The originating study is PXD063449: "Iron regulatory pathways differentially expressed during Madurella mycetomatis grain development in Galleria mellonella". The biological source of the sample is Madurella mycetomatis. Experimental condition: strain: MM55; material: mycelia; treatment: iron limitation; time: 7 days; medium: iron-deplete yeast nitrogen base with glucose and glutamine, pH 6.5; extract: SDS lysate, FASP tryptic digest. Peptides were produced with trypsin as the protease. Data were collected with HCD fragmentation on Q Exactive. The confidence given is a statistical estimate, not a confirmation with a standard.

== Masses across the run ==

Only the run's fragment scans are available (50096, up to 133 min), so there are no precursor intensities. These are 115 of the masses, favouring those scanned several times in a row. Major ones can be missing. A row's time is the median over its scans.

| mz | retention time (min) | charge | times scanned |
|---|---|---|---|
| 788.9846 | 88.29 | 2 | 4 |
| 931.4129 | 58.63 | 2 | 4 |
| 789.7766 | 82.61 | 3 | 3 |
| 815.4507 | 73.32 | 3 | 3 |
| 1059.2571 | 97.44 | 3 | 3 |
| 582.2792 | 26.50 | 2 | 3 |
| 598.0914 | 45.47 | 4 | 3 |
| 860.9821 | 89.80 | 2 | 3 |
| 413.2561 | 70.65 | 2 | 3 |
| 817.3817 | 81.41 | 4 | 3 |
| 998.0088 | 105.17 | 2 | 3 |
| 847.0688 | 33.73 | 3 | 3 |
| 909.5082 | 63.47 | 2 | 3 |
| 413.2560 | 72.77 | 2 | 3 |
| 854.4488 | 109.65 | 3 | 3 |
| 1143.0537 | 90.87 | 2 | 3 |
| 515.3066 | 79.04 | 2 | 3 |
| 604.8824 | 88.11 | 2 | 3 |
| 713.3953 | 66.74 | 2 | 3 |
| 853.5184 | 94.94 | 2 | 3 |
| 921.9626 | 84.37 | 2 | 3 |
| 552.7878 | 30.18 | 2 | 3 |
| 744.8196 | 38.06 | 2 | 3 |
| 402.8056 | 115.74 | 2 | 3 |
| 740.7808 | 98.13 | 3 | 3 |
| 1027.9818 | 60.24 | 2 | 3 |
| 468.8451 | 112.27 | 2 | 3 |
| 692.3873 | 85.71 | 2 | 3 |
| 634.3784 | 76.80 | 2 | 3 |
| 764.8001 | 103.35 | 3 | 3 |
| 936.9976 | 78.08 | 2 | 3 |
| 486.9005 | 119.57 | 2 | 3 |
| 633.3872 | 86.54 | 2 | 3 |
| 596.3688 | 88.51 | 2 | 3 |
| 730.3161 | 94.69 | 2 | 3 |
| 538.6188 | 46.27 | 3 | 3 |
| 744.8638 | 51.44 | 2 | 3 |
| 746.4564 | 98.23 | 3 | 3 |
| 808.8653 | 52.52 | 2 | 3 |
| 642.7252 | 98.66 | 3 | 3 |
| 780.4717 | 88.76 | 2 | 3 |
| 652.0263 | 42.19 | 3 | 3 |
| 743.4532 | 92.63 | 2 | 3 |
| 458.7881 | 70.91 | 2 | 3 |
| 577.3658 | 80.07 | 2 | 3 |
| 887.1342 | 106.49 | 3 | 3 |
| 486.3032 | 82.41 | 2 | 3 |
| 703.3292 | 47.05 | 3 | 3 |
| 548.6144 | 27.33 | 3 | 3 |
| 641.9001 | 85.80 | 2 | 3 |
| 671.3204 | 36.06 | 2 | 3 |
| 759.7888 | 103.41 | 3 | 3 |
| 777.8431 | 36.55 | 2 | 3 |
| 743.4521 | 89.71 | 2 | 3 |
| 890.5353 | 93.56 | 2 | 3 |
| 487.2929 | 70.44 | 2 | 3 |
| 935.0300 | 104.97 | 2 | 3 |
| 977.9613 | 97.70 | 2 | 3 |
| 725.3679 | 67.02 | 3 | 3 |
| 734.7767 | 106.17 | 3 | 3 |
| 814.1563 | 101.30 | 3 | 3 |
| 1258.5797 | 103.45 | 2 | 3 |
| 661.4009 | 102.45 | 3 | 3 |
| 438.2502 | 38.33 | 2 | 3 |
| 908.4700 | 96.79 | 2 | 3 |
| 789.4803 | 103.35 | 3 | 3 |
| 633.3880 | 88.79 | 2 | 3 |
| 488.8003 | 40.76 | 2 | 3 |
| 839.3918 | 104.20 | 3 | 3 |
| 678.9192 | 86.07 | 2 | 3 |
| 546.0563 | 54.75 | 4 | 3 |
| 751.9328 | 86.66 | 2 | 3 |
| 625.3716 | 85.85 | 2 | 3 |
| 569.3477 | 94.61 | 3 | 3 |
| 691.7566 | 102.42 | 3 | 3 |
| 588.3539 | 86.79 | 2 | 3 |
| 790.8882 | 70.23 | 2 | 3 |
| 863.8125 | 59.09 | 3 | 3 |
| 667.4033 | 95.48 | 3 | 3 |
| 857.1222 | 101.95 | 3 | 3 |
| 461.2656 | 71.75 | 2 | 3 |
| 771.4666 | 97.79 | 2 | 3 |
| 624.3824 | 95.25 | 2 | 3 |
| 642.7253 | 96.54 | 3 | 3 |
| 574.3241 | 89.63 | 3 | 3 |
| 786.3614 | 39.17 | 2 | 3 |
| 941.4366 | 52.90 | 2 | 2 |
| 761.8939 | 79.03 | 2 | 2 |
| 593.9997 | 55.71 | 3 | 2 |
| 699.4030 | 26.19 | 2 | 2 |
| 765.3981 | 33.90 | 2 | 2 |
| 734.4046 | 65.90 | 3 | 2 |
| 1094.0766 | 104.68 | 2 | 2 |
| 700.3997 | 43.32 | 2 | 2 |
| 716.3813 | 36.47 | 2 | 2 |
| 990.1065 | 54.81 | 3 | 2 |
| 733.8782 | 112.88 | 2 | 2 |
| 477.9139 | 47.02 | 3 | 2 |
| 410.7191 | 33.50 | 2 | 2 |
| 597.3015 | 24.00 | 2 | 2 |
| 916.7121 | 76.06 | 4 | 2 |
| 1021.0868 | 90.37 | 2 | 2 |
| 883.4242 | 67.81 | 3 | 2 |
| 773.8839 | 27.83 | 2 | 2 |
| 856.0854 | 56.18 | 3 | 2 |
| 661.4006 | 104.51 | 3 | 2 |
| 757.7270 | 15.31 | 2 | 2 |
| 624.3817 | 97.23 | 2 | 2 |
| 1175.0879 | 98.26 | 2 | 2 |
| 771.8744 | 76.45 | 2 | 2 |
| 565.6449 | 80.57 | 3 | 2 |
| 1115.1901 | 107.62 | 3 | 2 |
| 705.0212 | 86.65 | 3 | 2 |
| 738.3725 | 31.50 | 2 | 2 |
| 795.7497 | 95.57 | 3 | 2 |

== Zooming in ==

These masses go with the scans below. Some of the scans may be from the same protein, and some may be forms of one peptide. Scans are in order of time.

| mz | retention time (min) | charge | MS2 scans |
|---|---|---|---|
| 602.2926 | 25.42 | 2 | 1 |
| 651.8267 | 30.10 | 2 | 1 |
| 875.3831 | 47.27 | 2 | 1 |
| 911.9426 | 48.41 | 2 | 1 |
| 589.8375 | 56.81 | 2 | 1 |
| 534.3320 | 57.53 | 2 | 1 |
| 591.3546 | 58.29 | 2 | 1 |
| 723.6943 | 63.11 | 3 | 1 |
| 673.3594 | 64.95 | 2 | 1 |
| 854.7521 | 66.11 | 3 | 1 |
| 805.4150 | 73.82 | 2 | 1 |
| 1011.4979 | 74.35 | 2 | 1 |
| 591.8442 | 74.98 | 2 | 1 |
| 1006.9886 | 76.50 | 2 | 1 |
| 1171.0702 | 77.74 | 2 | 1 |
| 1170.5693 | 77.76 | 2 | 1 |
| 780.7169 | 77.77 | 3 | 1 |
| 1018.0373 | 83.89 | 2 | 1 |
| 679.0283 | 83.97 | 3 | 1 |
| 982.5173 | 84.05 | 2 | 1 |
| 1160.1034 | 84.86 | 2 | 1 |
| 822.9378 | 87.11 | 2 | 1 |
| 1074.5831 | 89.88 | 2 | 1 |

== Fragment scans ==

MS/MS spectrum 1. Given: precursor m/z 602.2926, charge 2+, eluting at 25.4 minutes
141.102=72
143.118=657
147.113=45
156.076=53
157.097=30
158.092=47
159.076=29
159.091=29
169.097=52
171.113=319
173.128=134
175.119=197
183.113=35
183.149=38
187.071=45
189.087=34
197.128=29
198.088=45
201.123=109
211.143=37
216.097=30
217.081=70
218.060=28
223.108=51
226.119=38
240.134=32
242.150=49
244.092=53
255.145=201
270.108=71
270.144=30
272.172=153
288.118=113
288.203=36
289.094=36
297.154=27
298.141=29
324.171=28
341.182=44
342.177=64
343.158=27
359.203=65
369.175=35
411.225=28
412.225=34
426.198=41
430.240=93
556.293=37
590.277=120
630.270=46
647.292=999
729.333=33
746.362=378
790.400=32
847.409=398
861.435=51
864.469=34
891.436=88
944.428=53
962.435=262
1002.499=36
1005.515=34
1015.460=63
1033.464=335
First choice: GIADTVGC[Carbamidomethyl]ASPR
Assignment confidence: very strong
Source protein: homocitrate synthase (MMYC01_204791, A0A175W3F7)
Annotation: a2 (143.12), internal VG (157.10), y1-NH3 (158.09), internal AS (159.08), b2 (171.11), internal TV-CO (173.13), y1 (175.12), internal TV-H2O (183.11), internal AD (187.07), internal DT-CO (189.09), internal TV (201.12), internal DT (217.08), internal GC[Carbamidomethyl] (218.06), b3 (242.15), y2-NH3 (255.15), internal ADT-H2O (270.11), y2 (272.17), internal ADT (288.12), internal GC[Carbamidomethyl]A (289.09), y3-NH3 (342.18), y3 (359.20), y4 (430.24), y5 (590.28), y6-NH3 (630.27), y6 (647.29), y7-NH3 (729.33), y7 (746.36), y8 (847.41), y9-H2O (944.43), y9 (962.44), y10-H2O (1015.46), y10 (1033.46)

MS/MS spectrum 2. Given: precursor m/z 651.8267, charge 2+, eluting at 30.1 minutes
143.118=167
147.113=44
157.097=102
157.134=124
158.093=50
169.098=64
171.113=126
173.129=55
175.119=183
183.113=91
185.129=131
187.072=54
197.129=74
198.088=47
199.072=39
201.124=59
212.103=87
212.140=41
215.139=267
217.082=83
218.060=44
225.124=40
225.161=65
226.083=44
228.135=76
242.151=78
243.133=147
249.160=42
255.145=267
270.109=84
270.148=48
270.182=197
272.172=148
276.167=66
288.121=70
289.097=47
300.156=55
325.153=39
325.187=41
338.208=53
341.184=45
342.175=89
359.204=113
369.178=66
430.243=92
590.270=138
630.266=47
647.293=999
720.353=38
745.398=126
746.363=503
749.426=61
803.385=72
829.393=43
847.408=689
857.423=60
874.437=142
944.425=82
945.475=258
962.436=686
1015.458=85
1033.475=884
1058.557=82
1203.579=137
Relative to scan 1, this peptide measures about 99.07 Da heavier. Recurring here: scan 1's y3, y4, y5, y6, y7, y8, y9 and y10. Shifted by that mass: scan 1's b2 to 270.18 (b3 here).
First choice: VGIADTVGC[Carbamidomethyl]ASPR
Assignment confidence: very strong
Source protein: homocitrate synthase (MMYC01_204791, A0A175W3F7)
Annotation: internal GI-CO (143.12), b2 (157.10), internal IA-CO (157.13), y1-NH3 (158.09), internal GI (171.11), internal TV-CO (173.13), y1 (175.12), internal TV-H2O (183.11), internal IA (185.13), internal AD (187.07), internal DT-H2O (199.07), internal TV (201.12), internal DT (217.08), internal GC[Carbamidomethyl] (218.06), internal GIA (242.15), y2-NH3 (255.15), internal ADT-H2O (270.11), b3 (270.18), y2 (272.17), internal ADT (288.12), internal GC[Carbamidomethyl]A (289.10), internal IAD (300.16), y3-NH3 (342.18), y3 (359.20), y4 (430.24), y5 (590.27), y6-NH3 (630.27), y6 (647.29), y7 (746.36), y8-H2O (829.39), y8 (847.41), y9-H2O (944.43), y9 (962.44), y10-H2O (1015.46), y10 (1033.48), y12 (1203.58)

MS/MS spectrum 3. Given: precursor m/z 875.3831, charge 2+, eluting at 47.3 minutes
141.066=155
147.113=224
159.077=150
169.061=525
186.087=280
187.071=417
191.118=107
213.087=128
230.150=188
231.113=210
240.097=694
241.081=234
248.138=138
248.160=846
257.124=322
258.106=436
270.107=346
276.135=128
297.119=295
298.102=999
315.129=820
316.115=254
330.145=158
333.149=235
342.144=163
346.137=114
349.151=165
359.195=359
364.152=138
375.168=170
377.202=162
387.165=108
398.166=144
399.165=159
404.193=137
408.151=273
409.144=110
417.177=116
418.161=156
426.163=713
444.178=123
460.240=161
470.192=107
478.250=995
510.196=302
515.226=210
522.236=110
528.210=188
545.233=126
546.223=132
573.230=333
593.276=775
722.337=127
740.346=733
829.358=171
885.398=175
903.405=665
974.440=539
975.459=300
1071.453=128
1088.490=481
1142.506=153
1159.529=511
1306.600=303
First choice: EGEQFANAYFDTETK
Assignment confidence: very strong
Source protein: homocitrate synthase (MMYC01_204791, A0A175W3F7)
Annotation: y1 (147.11), a2 (159.08), b2-H2O (169.06), internal AN (186.09), b2 (187.07), y2-H2O (230.15), internal EQ-H2O (240.10), internal QF-CO (248.14), y2 (248.16), internal ANA (257.12), internal EQ (258.11), internal QF (276.14), internal GEQ-H2O (297.12), b3-H2O (298.10), internal GEQ (315.13), b3 (316.12), internal FDT-H2O (346.14), internal NAY (349.15), y3-H2O (359.20), internal FDT (364.15), y3 (377.20), internal FANA (404.19), b4-H2O (426.16), y4-H2O (460.24), y4 (478.25), b5-H2O (573.23), y5 (593.28), y6-H2O (722.34), y6 (740.35), y7-H2O (885.40), y7 (903.41), y8 (974.44), y9-NH3 (1071.45), y9 (1088.49), y10-NH3 (1142.51), y10 (1159.53), y11 (1306.60)

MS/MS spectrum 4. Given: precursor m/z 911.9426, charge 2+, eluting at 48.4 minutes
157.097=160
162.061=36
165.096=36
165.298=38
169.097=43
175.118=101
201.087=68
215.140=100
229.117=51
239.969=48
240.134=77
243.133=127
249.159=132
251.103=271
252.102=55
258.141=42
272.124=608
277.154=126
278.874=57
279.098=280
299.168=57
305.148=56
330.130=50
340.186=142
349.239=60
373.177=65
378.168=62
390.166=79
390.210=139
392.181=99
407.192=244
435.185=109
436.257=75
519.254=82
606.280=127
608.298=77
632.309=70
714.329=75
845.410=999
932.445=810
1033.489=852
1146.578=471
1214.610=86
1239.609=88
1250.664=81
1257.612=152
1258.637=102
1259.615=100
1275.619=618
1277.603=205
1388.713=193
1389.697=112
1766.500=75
First choice: GVDYIELTSPAASEQSR
Assignment confidence: very strong
Source protein: homocitrate synthase (MMYC01_204791, A0A175W3F7)
Annotation: b2 (157.10), internal PA (169.10), y1 (175.12), internal LT (215.14), internal PAA (240.13), internal IE (243.13), internal YI-CO (249.16), internal DY-CO (251.10), b3 (272.12), internal YI (277.15), internal DY (279.10), y3-NH3 (373.18), internal VDY (378.17), y3 (390.21), internal DYI (392.18), a4 (407.19), b4 (435.19), y4 (519.25), y5 (606.28), y8 (845.41), y9 (932.45), y10 (1033.49), b11 (1146.58), y12-H2O (1257.61), y12 (1275.62), y13 (1388.71)

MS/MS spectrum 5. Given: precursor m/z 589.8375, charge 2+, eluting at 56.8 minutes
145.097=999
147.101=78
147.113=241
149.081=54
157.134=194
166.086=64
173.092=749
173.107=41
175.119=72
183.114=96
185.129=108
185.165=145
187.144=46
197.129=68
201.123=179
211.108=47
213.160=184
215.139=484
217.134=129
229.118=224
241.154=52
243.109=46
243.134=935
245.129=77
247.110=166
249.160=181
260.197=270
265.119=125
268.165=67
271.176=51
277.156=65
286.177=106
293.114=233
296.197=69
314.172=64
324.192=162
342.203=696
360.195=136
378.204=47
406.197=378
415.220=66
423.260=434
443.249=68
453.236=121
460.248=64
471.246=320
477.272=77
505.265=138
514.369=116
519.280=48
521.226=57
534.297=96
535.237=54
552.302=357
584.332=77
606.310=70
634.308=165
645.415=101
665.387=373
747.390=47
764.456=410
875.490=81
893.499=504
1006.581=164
First choice: TAIEVIEYIK
Assignment confidence: very strong
Source protein: homocitrate synthase (MMYC01_204791, A0A175W3F7)
Annotation: a2 (145.10), y1 (147.11), internal AI-CO (157.13), b2 (173.09), internal AI (185.13), internal VI-CO (185.17), internal EV-CO (201.12), internal EV-H2O (211.11), internal VI (213.16), internal IE-CO (215.14), internal EV (229.12), internal IE (243.13), internal YI-CO (249.16), y2 (260.20), internal EY-CO (265.12), b3-H2O (268.17), internal YI (277.16), b3 (286.18), internal EY (293.11), internal AIE (314.17), y5-H2O 2+ (324.19), internal IEV (342.20), internal IEY (406.20), b4 (415.22), y3 (423.26), internal EVIE (471.25), internal VIEY (505.27), internal IEYI (519.28), y4-H2O (534.30), y4 (552.30), y5 (665.39), y6 (764.46), y7-H2O (875.49), y7 (893.50), y8 (1006.58)

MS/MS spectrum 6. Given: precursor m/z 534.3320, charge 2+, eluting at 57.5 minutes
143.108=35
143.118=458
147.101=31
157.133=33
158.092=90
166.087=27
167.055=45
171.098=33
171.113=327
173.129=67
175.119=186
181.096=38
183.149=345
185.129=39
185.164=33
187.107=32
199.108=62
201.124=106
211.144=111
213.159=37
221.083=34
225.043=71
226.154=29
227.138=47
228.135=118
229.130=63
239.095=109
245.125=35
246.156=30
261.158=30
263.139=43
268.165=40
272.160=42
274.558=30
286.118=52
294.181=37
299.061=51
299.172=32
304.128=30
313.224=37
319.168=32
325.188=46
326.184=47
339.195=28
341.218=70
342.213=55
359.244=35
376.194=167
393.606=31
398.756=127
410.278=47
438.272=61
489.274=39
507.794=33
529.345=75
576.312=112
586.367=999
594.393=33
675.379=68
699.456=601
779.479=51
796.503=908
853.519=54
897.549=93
First choice: GITPLGGLLAR
Assignment confidence: very strong
Source protein: homocitrate synthase (MMYC01_204791, A0A175W3F7)
Annotation: a2 (143.12), internal LA-CO (157.13), y1-NH3 (158.09), b2 (171.11), y1 (175.12), internal TP-H2O (181.10), internal PL-CO (183.15), internal LA (185.13), internal TP (199.11), internal PL (211.14), internal LGG (228.14), y2-NH3 (229.13), y2 (246.16), internal PLG (268.17), b3 (272.16), internal PLGG (325.19), internal LGGL (341.22), y3-NH3 (342.21), y3 (359.24), y8 2+ (398.76), internal PLGGL (438.27), y5 (529.35), y6 (586.37), y7 (699.46), y8-NH3 (779.48), y8 (796.50), y9 (897.55)

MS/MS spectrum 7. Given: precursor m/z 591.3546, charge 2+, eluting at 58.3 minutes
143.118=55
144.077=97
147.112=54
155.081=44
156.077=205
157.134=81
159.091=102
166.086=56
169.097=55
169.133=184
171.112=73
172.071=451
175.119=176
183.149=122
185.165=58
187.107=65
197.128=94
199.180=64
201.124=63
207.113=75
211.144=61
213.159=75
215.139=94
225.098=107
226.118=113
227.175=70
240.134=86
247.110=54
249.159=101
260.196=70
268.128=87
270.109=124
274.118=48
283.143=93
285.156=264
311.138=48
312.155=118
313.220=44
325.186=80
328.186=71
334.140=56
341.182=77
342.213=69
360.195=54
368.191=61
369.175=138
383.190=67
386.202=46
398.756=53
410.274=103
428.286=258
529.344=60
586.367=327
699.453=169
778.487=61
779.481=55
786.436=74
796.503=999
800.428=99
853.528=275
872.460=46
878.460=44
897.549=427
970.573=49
Relative to scan 6, this peptide measures about 114.05 Da heavier. The peaks in common include that scan's y1, y5, y6, y7, y8, y8 2+ and y9. Moved by the same mass: that scan's b2 to 285.16 (b3 here), b3 to 386.20 (b4 here).
First choice: NGITPLGGLLAR
Assignment confidence: very strong
Source protein: homocitrate synthase (MMYC01_204791, A0A175W3F7)
Annotation: internal GI-CO (143.12), a2 (144.08), internal GI (171.11), b2 (172.07), y1 (175.12), internal PL-CO (183.15), internal IT-H2O (197.13), internal LL-CO (199.18), internal PL (211.14), internal IT (215.14), internal LL (227.18), b3-NH3 (268.13), b3 (285.16), internal PLGG (325.19), y3-NH3 (342.21), b4-H2O (368.19), b4-NH3 (369.18), b4 (386.20), y8 2+ (398.76), y5 (529.34), y6 (586.37), y7 (699.45), y8-NH3 (779.48), y8 (796.50), y9 (897.55)

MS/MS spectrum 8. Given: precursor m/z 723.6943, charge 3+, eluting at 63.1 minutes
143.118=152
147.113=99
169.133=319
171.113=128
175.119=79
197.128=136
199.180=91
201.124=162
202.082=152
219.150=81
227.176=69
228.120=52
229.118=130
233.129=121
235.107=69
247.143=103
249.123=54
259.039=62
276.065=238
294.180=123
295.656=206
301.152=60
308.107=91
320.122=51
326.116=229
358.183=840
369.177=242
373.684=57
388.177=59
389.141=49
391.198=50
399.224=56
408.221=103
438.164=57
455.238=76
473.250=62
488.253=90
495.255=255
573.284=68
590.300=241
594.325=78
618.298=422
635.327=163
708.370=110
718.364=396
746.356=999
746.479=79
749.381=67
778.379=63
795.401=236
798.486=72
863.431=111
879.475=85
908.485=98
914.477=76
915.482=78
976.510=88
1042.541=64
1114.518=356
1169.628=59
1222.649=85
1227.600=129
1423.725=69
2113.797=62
First choice: RSNPYQPVGDFLSNVSNFK
Assignment confidence: very strong
Source protein: homocitrate synthase (MMYC01_204791, A0A175W3F7)
Annotation: y1 (147.11), internal PV-CO (169.13), internal PV (197.13), internal LS (201.12), internal SN (202.08), b4 2+ (228.12), y2 (294.18), internal SNV (301.15), internal GDF (320.12), b3 (358.18), internal PVGD (369.18), b6 2+ (373.68), y3-NH3 (391.20), y3 (408.22), b4 (455.24), internal YQPV (488.25), y4 (495.26), a5 (590.30), y5 (594.33), b5 (618.30), y6 (708.37), a6 (718.36), b6 (746.36), y7-NH3 (778.38), y7 (795.40), y8 (908.49), b10 (1114.52), y11 (1227.60), y13 (1423.73)

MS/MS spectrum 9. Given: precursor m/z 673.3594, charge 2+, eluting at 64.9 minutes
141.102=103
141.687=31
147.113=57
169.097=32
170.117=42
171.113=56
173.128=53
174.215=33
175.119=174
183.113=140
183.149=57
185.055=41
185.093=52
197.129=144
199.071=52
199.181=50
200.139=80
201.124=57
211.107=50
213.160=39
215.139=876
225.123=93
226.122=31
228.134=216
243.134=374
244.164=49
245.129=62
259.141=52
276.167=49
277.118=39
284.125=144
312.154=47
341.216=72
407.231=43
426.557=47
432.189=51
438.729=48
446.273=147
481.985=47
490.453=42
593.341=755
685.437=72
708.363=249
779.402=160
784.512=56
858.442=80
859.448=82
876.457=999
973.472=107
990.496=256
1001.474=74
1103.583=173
First choice: EILNPADFGLTR
Assignment confidence: very strong
Source protein: homocitrate synthase (MMYC01_204791, A0A175W3F7)
Annotation: internal PA-CO (141.10), internal PA (169.10), internal GL (171.11), y1 (175.12), internal LN-CO (200.14), a2 (215.14), b2-H2O (225.12), internal LN (228.13), b2 (243.13), y2-NH3 (259.14), y2 (276.17), internal PAD (284.13), internal ILN (341.22), y8 2+ (438.73), y4 (446.27), y5 (593.34), y6 (708.36), y7 (779.40), y8-H2O (858.44), y8-H2O 13C (859.45), y8 (876.46), y9-NH3 (973.47), y9 (990.50), y10 (1103.58)

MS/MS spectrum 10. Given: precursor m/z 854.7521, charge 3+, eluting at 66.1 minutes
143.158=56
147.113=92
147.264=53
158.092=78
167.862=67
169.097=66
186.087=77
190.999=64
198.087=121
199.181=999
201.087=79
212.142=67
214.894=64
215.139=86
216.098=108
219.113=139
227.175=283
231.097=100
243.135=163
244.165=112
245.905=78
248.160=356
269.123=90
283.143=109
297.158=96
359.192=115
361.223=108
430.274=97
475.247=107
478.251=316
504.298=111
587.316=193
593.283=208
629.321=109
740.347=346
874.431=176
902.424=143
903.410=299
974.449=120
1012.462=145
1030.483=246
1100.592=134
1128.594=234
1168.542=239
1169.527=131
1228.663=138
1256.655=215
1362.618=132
Compared with scan 3, the neutral mass is about 812.48 Da heavier. The peaks in common include scan 3's y1, y2, y4, y5, y6, y7 and y8. Moved by the same mass: scan 3's b3 to 1128.59 (b10 here).
First choice: IIESTLREGEQFANAYFDTETK
Assignment confidence: strong
Source protein: homocitrate synthase (MMYC01_204791, A0A175W3F7)
Annotation: y1 (147.11), internal AN-CO (158.09), internal AN (186.09), a2 (199.18), internal TL (215.14), internal FA (219.11), b2 (227.18), internal TE (231.10), internal IE (243.14), y2 (248.16), y3-H2O (359.19), y4 (478.25), y5 (593.28), y6 (740.35), y7 (903.41), y8 (974.45), a10 (1100.59), b10 (1128.59), y20 2+ (1168.54), a11 (1228.66), b11 (1256.66)

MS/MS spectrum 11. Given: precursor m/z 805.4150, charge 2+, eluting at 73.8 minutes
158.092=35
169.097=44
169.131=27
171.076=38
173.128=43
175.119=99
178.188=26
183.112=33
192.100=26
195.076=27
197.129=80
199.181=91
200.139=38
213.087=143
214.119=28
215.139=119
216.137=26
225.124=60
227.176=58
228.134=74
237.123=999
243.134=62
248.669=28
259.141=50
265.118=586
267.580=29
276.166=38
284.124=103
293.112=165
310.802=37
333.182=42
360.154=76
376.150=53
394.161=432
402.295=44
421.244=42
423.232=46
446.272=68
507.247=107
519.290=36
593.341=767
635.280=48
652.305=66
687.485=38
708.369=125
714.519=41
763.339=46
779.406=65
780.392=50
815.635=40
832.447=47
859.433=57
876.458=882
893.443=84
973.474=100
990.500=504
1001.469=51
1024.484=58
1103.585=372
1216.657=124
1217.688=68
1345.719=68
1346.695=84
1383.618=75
Against scan 9, the neutral mass is about 264.11 Da heavier. Shared peaks include scan 9's y2, y4, y5, y6, y7, y8, y9 and y10. Shifted by that mass: that scan's b2 to 507.25 (b4 here).
First choice: TYEILNPADFGLTR
Assignment confidence: very strong
Source protein: homocitrate synthase (MMYC01_204791, A0A175W3F7)
Annotation: y1-NH3 (158.09), internal PA (169.10), y1 (175.12), internal LT-H2O (197.13), internal IL-CO (199.18), internal LN-CO (200.14), internal LT (215.14), internal EI-H2O (225.12), internal IL (227.18), internal LN (228.13), a2 (237.12), internal EI (243.13), y2-NH3 (259.14), b2 (265.12), y2 (276.17), internal PAD (284.12), internal YE (293.11), b3-H2O (376.15), b3 (394.16), y4 (446.27), b4 (507.25), y5 (593.34), y6 (708.37), y7 (779.41), y8-NH3 (859.43), y8 (876.46), y9-NH3 (973.47), y9 (990.50), y10 (1103.59), y12 (1345.72)

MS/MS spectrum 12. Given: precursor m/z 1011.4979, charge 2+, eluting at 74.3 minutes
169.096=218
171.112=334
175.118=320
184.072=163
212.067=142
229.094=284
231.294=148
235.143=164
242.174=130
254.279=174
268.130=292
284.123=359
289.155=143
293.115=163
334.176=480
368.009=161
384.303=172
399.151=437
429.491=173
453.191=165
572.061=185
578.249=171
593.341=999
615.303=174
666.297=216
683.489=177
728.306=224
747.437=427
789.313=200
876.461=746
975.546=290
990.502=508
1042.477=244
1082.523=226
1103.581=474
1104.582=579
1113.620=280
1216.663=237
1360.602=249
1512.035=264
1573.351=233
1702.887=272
Relative to scan 11, the neutral mass is about 412.17 Da heavier. Shared peaks include scan 11's y1, y5, y8, y9 and y10.
First choice: NNPSTYEILNPADFGLTR
Assignment confidence: strong
Source protein: homocitrate synthase (MMYC01_204791, A0A175W3F7)
Annotation: y1 (175.12), b2-NH3 (212.07), b2 (229.09), internal PAD (284.12), internal PSTYE (578.25), y5 (593.34), b7-NH3 (789.31), y8 (876.46), y9 (990.50), y10 (1103.58), y10 13C (1104.58), y11 (1216.66)

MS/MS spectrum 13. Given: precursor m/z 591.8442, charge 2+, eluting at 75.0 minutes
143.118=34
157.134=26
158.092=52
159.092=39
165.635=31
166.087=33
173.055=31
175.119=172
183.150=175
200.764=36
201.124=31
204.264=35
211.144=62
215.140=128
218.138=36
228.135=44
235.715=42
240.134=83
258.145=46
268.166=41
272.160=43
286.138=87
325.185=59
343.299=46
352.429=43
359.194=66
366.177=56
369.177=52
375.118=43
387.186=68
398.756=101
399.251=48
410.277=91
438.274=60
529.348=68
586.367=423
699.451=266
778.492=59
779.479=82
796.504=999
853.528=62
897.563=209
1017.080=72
Relative to scan 7, the neutral mass is about 0.98 Da heavier. Recurring here: scan 7's y1, y5, y6, y7, y8, y8 2+ and y9. Shifted by that mass: scan 7's b2 to 173.06, b3 to 286.14, b4 to 387.19.
First choice: N[Deamidated]GITPLGGLLAR
Assignment confidence: very strong
Source protein: homocitrate synthase (MMYC01_204791, A0A175W3F7)
Annotation: y1-NH3 (158.09), b2 (173.06), y1 (175.12), internal PL-CO (183.15), internal PL (211.14), internal IT (215.14), internal LGG (228.14), a3 (258.15), internal PLG (268.17), internal GIT (272.16), b3 (286.14), internal PLGG (325.19), a4 (359.19), b4-H2O (369.18), b4 (387.19), y8 2+ (398.76), internal PLGGL (438.27), y5 (529.35), y6 (586.37), y7 (699.45), y8-NH3 (779.48), y8 (796.50), y9 (897.56)

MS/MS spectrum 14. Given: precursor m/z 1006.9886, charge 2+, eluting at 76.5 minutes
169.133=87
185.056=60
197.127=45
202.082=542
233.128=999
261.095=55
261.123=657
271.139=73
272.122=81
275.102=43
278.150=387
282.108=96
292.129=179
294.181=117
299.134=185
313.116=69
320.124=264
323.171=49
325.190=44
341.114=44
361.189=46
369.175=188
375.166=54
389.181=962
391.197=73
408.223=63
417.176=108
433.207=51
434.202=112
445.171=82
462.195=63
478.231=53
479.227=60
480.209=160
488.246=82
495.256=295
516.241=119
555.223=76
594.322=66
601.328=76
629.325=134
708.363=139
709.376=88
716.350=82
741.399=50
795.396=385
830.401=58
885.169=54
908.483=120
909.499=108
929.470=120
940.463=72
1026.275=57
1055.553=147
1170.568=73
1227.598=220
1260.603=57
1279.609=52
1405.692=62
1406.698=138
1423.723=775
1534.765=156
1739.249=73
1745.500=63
Relative to scan 8, this peptide measures about 156.10 Da lighter. Recurring here: that scan's y3, y4, y5, y6, y7, y8, y11 and y13. Shifted by that mass: that scan's b3 to 202.08 (b2 here), b4 to 299.13 (b3 here), b5 to 462.20 (b4 here).
First choice: SNPYQPVGDFLSNVSNFK
Assignment confidence: very strong
Source protein: homocitrate synthase (MMYC01_204791, A0A175W3F7)
Annotation: b2-NH3 (185.06), b2 (202.08), a3 (271.14), internal VGD (272.12), b3-NH3 (282.11), y2 (294.18), b3 (299.13), internal GDF (320.12), internal PVGD (369.18), internal NPY (375.17), internal PYQ (389.18), y3-NH3 (391.20), y3 (408.22), internal GDFL (433.21), a4 (434.20), b4-NH3 (445.17), b4 (462.20), y4-NH3 (478.23), internal YQPV (488.25), y4 (495.26), internal PVGDF (516.24), y5 (594.32), internal PVGDFL (629.33), y6 (708.36), y7 (795.40), y8 (908.48), y9 (1055.55), y10 (1170.57), y11 (1227.60), y13-H2O (1405.69), y13-NH3 (1406.70), y13 (1423.72), y14-NH3 (1534.77)

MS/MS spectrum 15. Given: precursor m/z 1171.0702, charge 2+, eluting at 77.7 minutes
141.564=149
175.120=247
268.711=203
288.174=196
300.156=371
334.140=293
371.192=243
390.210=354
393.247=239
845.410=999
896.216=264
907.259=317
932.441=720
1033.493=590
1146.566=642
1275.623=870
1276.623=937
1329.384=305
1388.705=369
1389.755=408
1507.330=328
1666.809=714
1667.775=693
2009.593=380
First choice: ALDAFGVDYIELTSPAASEQSR picked at isotope +1
Assignment confidence: very strong
Source protein: homocitrate synthase (MMYC01_204791, A0A175W3F7)
Annotation: y1 (175.12), b3 (300.16), internal DAF (334.14), b4 (371.19), y3 (390.21), y8 (845.41), y9 (932.44), y10 (1033.49), y11 (1146.57), y12 (1275.62), y12 13C (1276.62), y13 (1388.71), y15 (1666.81)

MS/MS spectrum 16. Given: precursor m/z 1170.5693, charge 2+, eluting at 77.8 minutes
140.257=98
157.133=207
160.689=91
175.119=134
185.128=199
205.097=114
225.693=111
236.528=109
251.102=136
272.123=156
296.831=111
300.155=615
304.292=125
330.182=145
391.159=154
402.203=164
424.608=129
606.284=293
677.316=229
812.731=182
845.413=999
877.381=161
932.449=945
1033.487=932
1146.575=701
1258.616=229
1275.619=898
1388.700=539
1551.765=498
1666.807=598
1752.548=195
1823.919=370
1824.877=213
Compared with scan 4, this peptide measures about 517.25 Da heavier. Shared peaks include that scan's y1, y5, y8, y9, y10, y12 and y13.
First choice: ALDAFGVDYIELTSPAASEQSR
Assignment confidence: very strong
Source protein: homocitrate synthase (MMYC01_204791, A0A175W3F7)
Annotation: a2 (157.13), y1 (175.12), b2 (185.13), internal FG (205.10), internal GVD (272.12), b3 (300.16), internal DAFG (391.16), y5 (606.28), y6 (677.32), y8 (845.41), y9 (932.45), y10 (1033.49), y11 (1146.58), y12 (1275.62), y13 (1388.70), y14 (1551.77), y15 (1666.81)

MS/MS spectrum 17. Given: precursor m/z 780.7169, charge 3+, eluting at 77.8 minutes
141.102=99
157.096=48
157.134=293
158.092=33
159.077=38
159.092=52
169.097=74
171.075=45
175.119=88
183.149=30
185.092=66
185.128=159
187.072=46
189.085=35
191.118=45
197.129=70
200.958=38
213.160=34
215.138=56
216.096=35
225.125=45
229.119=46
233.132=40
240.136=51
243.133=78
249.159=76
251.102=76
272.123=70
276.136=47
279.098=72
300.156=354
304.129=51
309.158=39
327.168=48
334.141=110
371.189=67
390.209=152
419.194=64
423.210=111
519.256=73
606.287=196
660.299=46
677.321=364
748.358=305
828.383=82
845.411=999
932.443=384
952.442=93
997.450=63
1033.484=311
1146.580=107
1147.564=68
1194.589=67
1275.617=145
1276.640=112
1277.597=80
Same neutral mass as scan 16, in a different charge state and at about the same time. Shared peaks include scan 16's y1, y5, y6, y8, y9, y10, y11 and y12.
First choice: ALDAFGVDYIELTSPAASEQSR
Assignment confidence: very strong
Source protein: homocitrate synthase (MMYC01_204791, A0A175W3F7)
Annotation: internal PA-CO (141.10), internal GV (157.10), a2 (157.13), y1-NH3 (158.09), internal AS (159.08), internal PA (169.10), internal TS-H2O (171.08), y1 (175.12), internal SP (185.09), b2 (185.13), internal DA (187.07), internal TS (189.09), internal LT-H2O (197.13), internal LT (215.14), internal QS (216.10), internal IE-H2O (225.13), internal LD (229.12), internal PAA (240.14), internal IE (243.13), internal DY-CO (251.10), internal GVD (272.12), internal AFG (276.14), internal DY (279.10), b3 (300.16), internal SPAA (327.17), internal DAF (334.14), b4 (371.19), y3 (390.21), internal FGVD (419.19), y8 2+ (423.21), y4 (519.26), y5 (606.29), y6-NH3 (660.30), y6 (677.32), y7 (748.36), y8-NH3 (828.38), y8 (845.41), y9 (932.44), b9 (952.44), y10 (1033.48), y11 (1146.58), y12 (1275.62)

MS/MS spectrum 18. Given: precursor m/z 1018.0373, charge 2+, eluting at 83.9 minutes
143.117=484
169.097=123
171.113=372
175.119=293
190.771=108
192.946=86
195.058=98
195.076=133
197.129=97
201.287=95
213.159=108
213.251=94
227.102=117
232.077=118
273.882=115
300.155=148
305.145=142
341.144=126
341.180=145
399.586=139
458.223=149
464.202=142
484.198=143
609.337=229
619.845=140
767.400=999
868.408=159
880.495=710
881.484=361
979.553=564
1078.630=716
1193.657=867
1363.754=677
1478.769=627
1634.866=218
First choice: AVETGVDGLDVVIGTSSFLR
Assignment confidence: very strong
Source protein: homocitrate synthase (MMYC01_204791, A0A175W3F7)
Annotation: a2 (143.12), b2 (171.11), y1 (175.12), internal VI (213.16), b3 (300.16), b5 (458.22), y5 (609.34), y7 (767.40), y8 (880.50), y9 (979.55), y10 (1078.63), y11 (1193.66), y13 (1363.75), y14 (1478.77), y16 (1634.87)

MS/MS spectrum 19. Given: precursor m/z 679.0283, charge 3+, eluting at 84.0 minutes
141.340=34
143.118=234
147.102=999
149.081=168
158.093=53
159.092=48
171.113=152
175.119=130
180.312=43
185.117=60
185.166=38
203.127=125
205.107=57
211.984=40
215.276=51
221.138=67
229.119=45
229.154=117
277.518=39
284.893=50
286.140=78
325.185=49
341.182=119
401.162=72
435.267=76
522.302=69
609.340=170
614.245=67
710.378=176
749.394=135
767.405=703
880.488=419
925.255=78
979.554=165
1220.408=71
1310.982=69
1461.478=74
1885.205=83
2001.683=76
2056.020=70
The same neutral mass as scan 18, in a different charge state and at about the same time. The peaks in common include scan 18's b2, y1, y5, y7, y8 and y9.
First choice: AVETGVDGLDVVIGTSSFLR
Assignment confidence: strong
Source protein: homocitrate synthase (MMYC01_204791, A0A175W3F7)
Annotation: a2 (143.12), y1-NH3 (158.09), b2 (171.11), y1 (175.12), internal VE (229.12), internal DGL (286.14), y3 (435.27), y4 (522.30), y5 (609.34), y6 (710.38), y7-H2O (749.39), y7 (767.41), y8 (880.49), y9 (979.55)

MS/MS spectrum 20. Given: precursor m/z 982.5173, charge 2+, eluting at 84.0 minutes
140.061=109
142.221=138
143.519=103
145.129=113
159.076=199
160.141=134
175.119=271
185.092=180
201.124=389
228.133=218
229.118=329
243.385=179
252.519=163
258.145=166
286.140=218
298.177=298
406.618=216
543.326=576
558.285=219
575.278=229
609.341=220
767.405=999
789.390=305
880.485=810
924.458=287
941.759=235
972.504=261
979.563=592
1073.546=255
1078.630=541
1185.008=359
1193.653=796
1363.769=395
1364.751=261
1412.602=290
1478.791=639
Against scan 18, this peptide measures about 71.04 Da lighter. Recurring here: scan 18's y5, y7, y8, y9, y10, y11, y13 and y14. Moved by the same mass: that scan's b3 to 229.12 (b2 here).
First choice: VETGVDGLDVVIGTSSFLR
Assignment confidence: very strong
Source protein: homocitrate synthase (MMYC01_204791, A0A175W3F7)
Annotation: internal TG (159.08), y1 (175.12), a2 (201.12), b2 (229.12), internal TGV (258.15), internal DGL (286.14), y5 (609.34), y7 (767.41), y8 (880.49), y18-NH3 2+ (924.46), y9 (979.56), y10 (1078.63), y11 (1193.65), y13 (1363.77), y14 (1478.79)

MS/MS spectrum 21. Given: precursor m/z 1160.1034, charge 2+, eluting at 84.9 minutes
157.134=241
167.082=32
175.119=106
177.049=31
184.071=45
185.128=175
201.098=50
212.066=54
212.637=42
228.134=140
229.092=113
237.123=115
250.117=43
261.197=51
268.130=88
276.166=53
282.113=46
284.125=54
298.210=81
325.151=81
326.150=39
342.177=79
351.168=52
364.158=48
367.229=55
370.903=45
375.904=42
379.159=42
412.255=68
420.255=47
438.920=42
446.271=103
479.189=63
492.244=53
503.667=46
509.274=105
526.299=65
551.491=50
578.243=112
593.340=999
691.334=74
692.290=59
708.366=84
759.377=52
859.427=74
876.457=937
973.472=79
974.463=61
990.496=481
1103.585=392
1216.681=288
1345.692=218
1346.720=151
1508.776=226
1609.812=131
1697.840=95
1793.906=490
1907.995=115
Against scan 12, the neutral mass is about 297.21 Da heavier. The peaks in common include scan 12's y1, y5, y8, y9 and y10. Shifted by that mass: that scan's b2 to 526.30 (b5 here).
First choice: AILNNPSTYEILNPADFGLTR
Assignment confidence: very strong
Source protein: homocitrate synthase (MMYC01_204791, A0A175W3F7)
Annotation: a2 (157.13), y1 (175.12), b2 (185.13), internal NN-CO (201.10), internal LN (228.13), internal NN (229.09), y2 (276.17), internal PAD (284.13), b3 (298.21), internal LNN (342.18), b4 (412.26), y4 (446.27), b5-NH3 (509.27), b5 (526.30), internal PSTYE (578.24), y5 (593.34), y6-NH3 (691.33), y6 (708.37), y8-NH3 (859.43), y8 (876.46), y9-NH3 (973.47), y9 (990.50), y10 (1103.59), y13 (1508.78), y14 (1609.81), y16 (1793.91)

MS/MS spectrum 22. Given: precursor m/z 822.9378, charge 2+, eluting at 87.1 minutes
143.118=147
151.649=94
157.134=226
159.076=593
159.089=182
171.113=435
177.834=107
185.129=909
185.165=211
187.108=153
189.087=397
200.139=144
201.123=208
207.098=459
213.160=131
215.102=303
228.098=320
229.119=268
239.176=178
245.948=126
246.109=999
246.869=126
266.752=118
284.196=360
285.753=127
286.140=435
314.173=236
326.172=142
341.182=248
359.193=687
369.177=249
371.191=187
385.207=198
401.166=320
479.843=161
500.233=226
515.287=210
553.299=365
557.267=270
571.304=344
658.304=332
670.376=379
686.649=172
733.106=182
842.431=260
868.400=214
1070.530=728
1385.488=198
First choice: LAVETGVDGLDVVIGTS
Assignment confidence: strong
Source protein: homocitrate synthase (MMYC01_204791, A0A175W3F7)
Annotation: internal AV-CO (143.12), a2 (157.13), internal TG (159.08), internal AV (171.11), b2 (185.13), internal VI-CO (185.17), internal VD-CO (187.11), y2-H2O (189.09), internal VE-CO (201.12), y2 (207.10), internal VI (213.16), internal VD (215.10), internal VE (229.12), y3-H2O (246.11), b3 (284.20), internal DGL (286.14), internal DVV (314.17), y4-H2O (359.19), internal VDGL (385.21), internal DGLD (401.17), b6-H2O (553.30), b6 (571.30), b7 (670.38), b9 (842.43), b11 (1070.53)

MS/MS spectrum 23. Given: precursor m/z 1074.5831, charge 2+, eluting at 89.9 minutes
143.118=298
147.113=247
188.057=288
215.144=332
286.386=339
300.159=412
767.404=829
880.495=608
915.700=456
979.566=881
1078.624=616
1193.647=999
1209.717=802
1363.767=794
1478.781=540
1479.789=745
Relative to scan 19, the neutral mass is about 113.09 Da heavier. Shared peaks include that scan's y7, y8 and y9.
First choice: LAVETGVDGLDVVIGTSSFLR
Assignment confidence: strong
Source protein: homocitrate synthase (MMYC01_204791, A0A175W3F7)
Annotation: y7 (767.40), y8 (880.50), y9 (979.57), y10 (1078.62), y11 (1193.65), y13 (1363.77), y14 (1478.78), y14 13C (1479.79)

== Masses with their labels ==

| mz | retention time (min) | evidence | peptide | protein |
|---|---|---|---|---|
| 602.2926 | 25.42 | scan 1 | GIADTVGC[Carbamidomethyl]ASPR | homocitrate synthase (A0A175W3F7) |
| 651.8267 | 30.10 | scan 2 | VGIADTVGC[Carbamidomethyl]ASPR | homocitrate synthase (A0A175W3F7) |
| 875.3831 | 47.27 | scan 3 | EGEQFANAYFDTETK | homocitrate synthase (A0A175W3F7) |
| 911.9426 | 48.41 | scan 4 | GVDYIELTSPAASEQSR | homocitrate synthase (A0A175W3F7) |
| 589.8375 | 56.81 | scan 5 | TAIEVIEYIK | homocitrate synthase (A0A175W3F7) |
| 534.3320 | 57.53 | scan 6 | GITPLGGLLAR | homocitrate synthase (A0A175W3F7) |
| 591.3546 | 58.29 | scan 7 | NGITPLGGLLAR | homocitrate synthase (A0A175W3F7) |
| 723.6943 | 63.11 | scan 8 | RSNPYQPVGDFLSNVSNFK | homocitrate synthase (A0A175W3F7) |
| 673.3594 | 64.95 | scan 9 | EILNPADFGLTR | homocitrate synthase (A0A175W3F7) |
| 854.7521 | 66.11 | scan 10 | IIESTLREGEQFANAYFDTETK | homocitrate synthase (A0A175W3F7) |
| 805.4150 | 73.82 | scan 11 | TYEILNPADFGLTR | homocitrate synthase (A0A175W3F7) |
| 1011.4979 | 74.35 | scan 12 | NNPSTYEILNPADFGLTR | homocitrate synthase (A0A175W3F7) |
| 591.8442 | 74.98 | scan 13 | N[Deamidated]GITPLGGLLAR | homocitrate synthase (A0A175W3F7) |
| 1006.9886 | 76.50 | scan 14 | SNPYQPVGDFLSNVSNFK | homocitrate synthase (A0A175W3F7) |
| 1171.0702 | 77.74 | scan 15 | ALDAFGVDYIELTSPAASEQSR picked at isotope +1 | homocitrate synthase (A0A175W3F7) |
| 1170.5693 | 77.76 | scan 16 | ALDAFGVDYIELTSPAASEQSR | homocitrate synthase (A0A175W3F7) |
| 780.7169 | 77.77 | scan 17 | ALDAFGVDYIELTSPAASEQSR | homocitrate synthase (A0A175W3F7) |
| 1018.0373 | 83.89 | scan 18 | AVETGVDGLDVVIGTSSFLR | homocitrate synthase (A0A175W3F7) |
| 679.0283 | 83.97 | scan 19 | AVETGVDGLDVVIGTSSFLR | homocitrate synthase (A0A175W3F7) |
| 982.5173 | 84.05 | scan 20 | VETGVDGLDVVIGTSSFLR | homocitrate synthase (A0A175W3F7) |
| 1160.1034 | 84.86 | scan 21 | AILNNPSTYEILNPADFGLTR | homocitrate synthase (A0A175W3F7) |
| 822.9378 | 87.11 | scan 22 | LAVETGVDGLDVVIGTS | homocitrate synthase (A0A175W3F7) |
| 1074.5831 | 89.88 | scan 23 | LAVETGVDGLDVVIGTSSFLR | homocitrate synthase (A0A175W3F7) |

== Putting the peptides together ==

- Scans 1, 2, 3, 4, 5, 6, 7, 8, 9, 10, 11, 12, 13, 14, 15, 16, 17, 18, 19, 20, 21, 22 and 23: 19 peptides of homocitrate synthase (MMYC01_204791, A0A175W3F7). These scans cover residues 21-61, 67-88, 116-136, 150-159, 195-207, 261-272 and 327-347 of its 433 residues.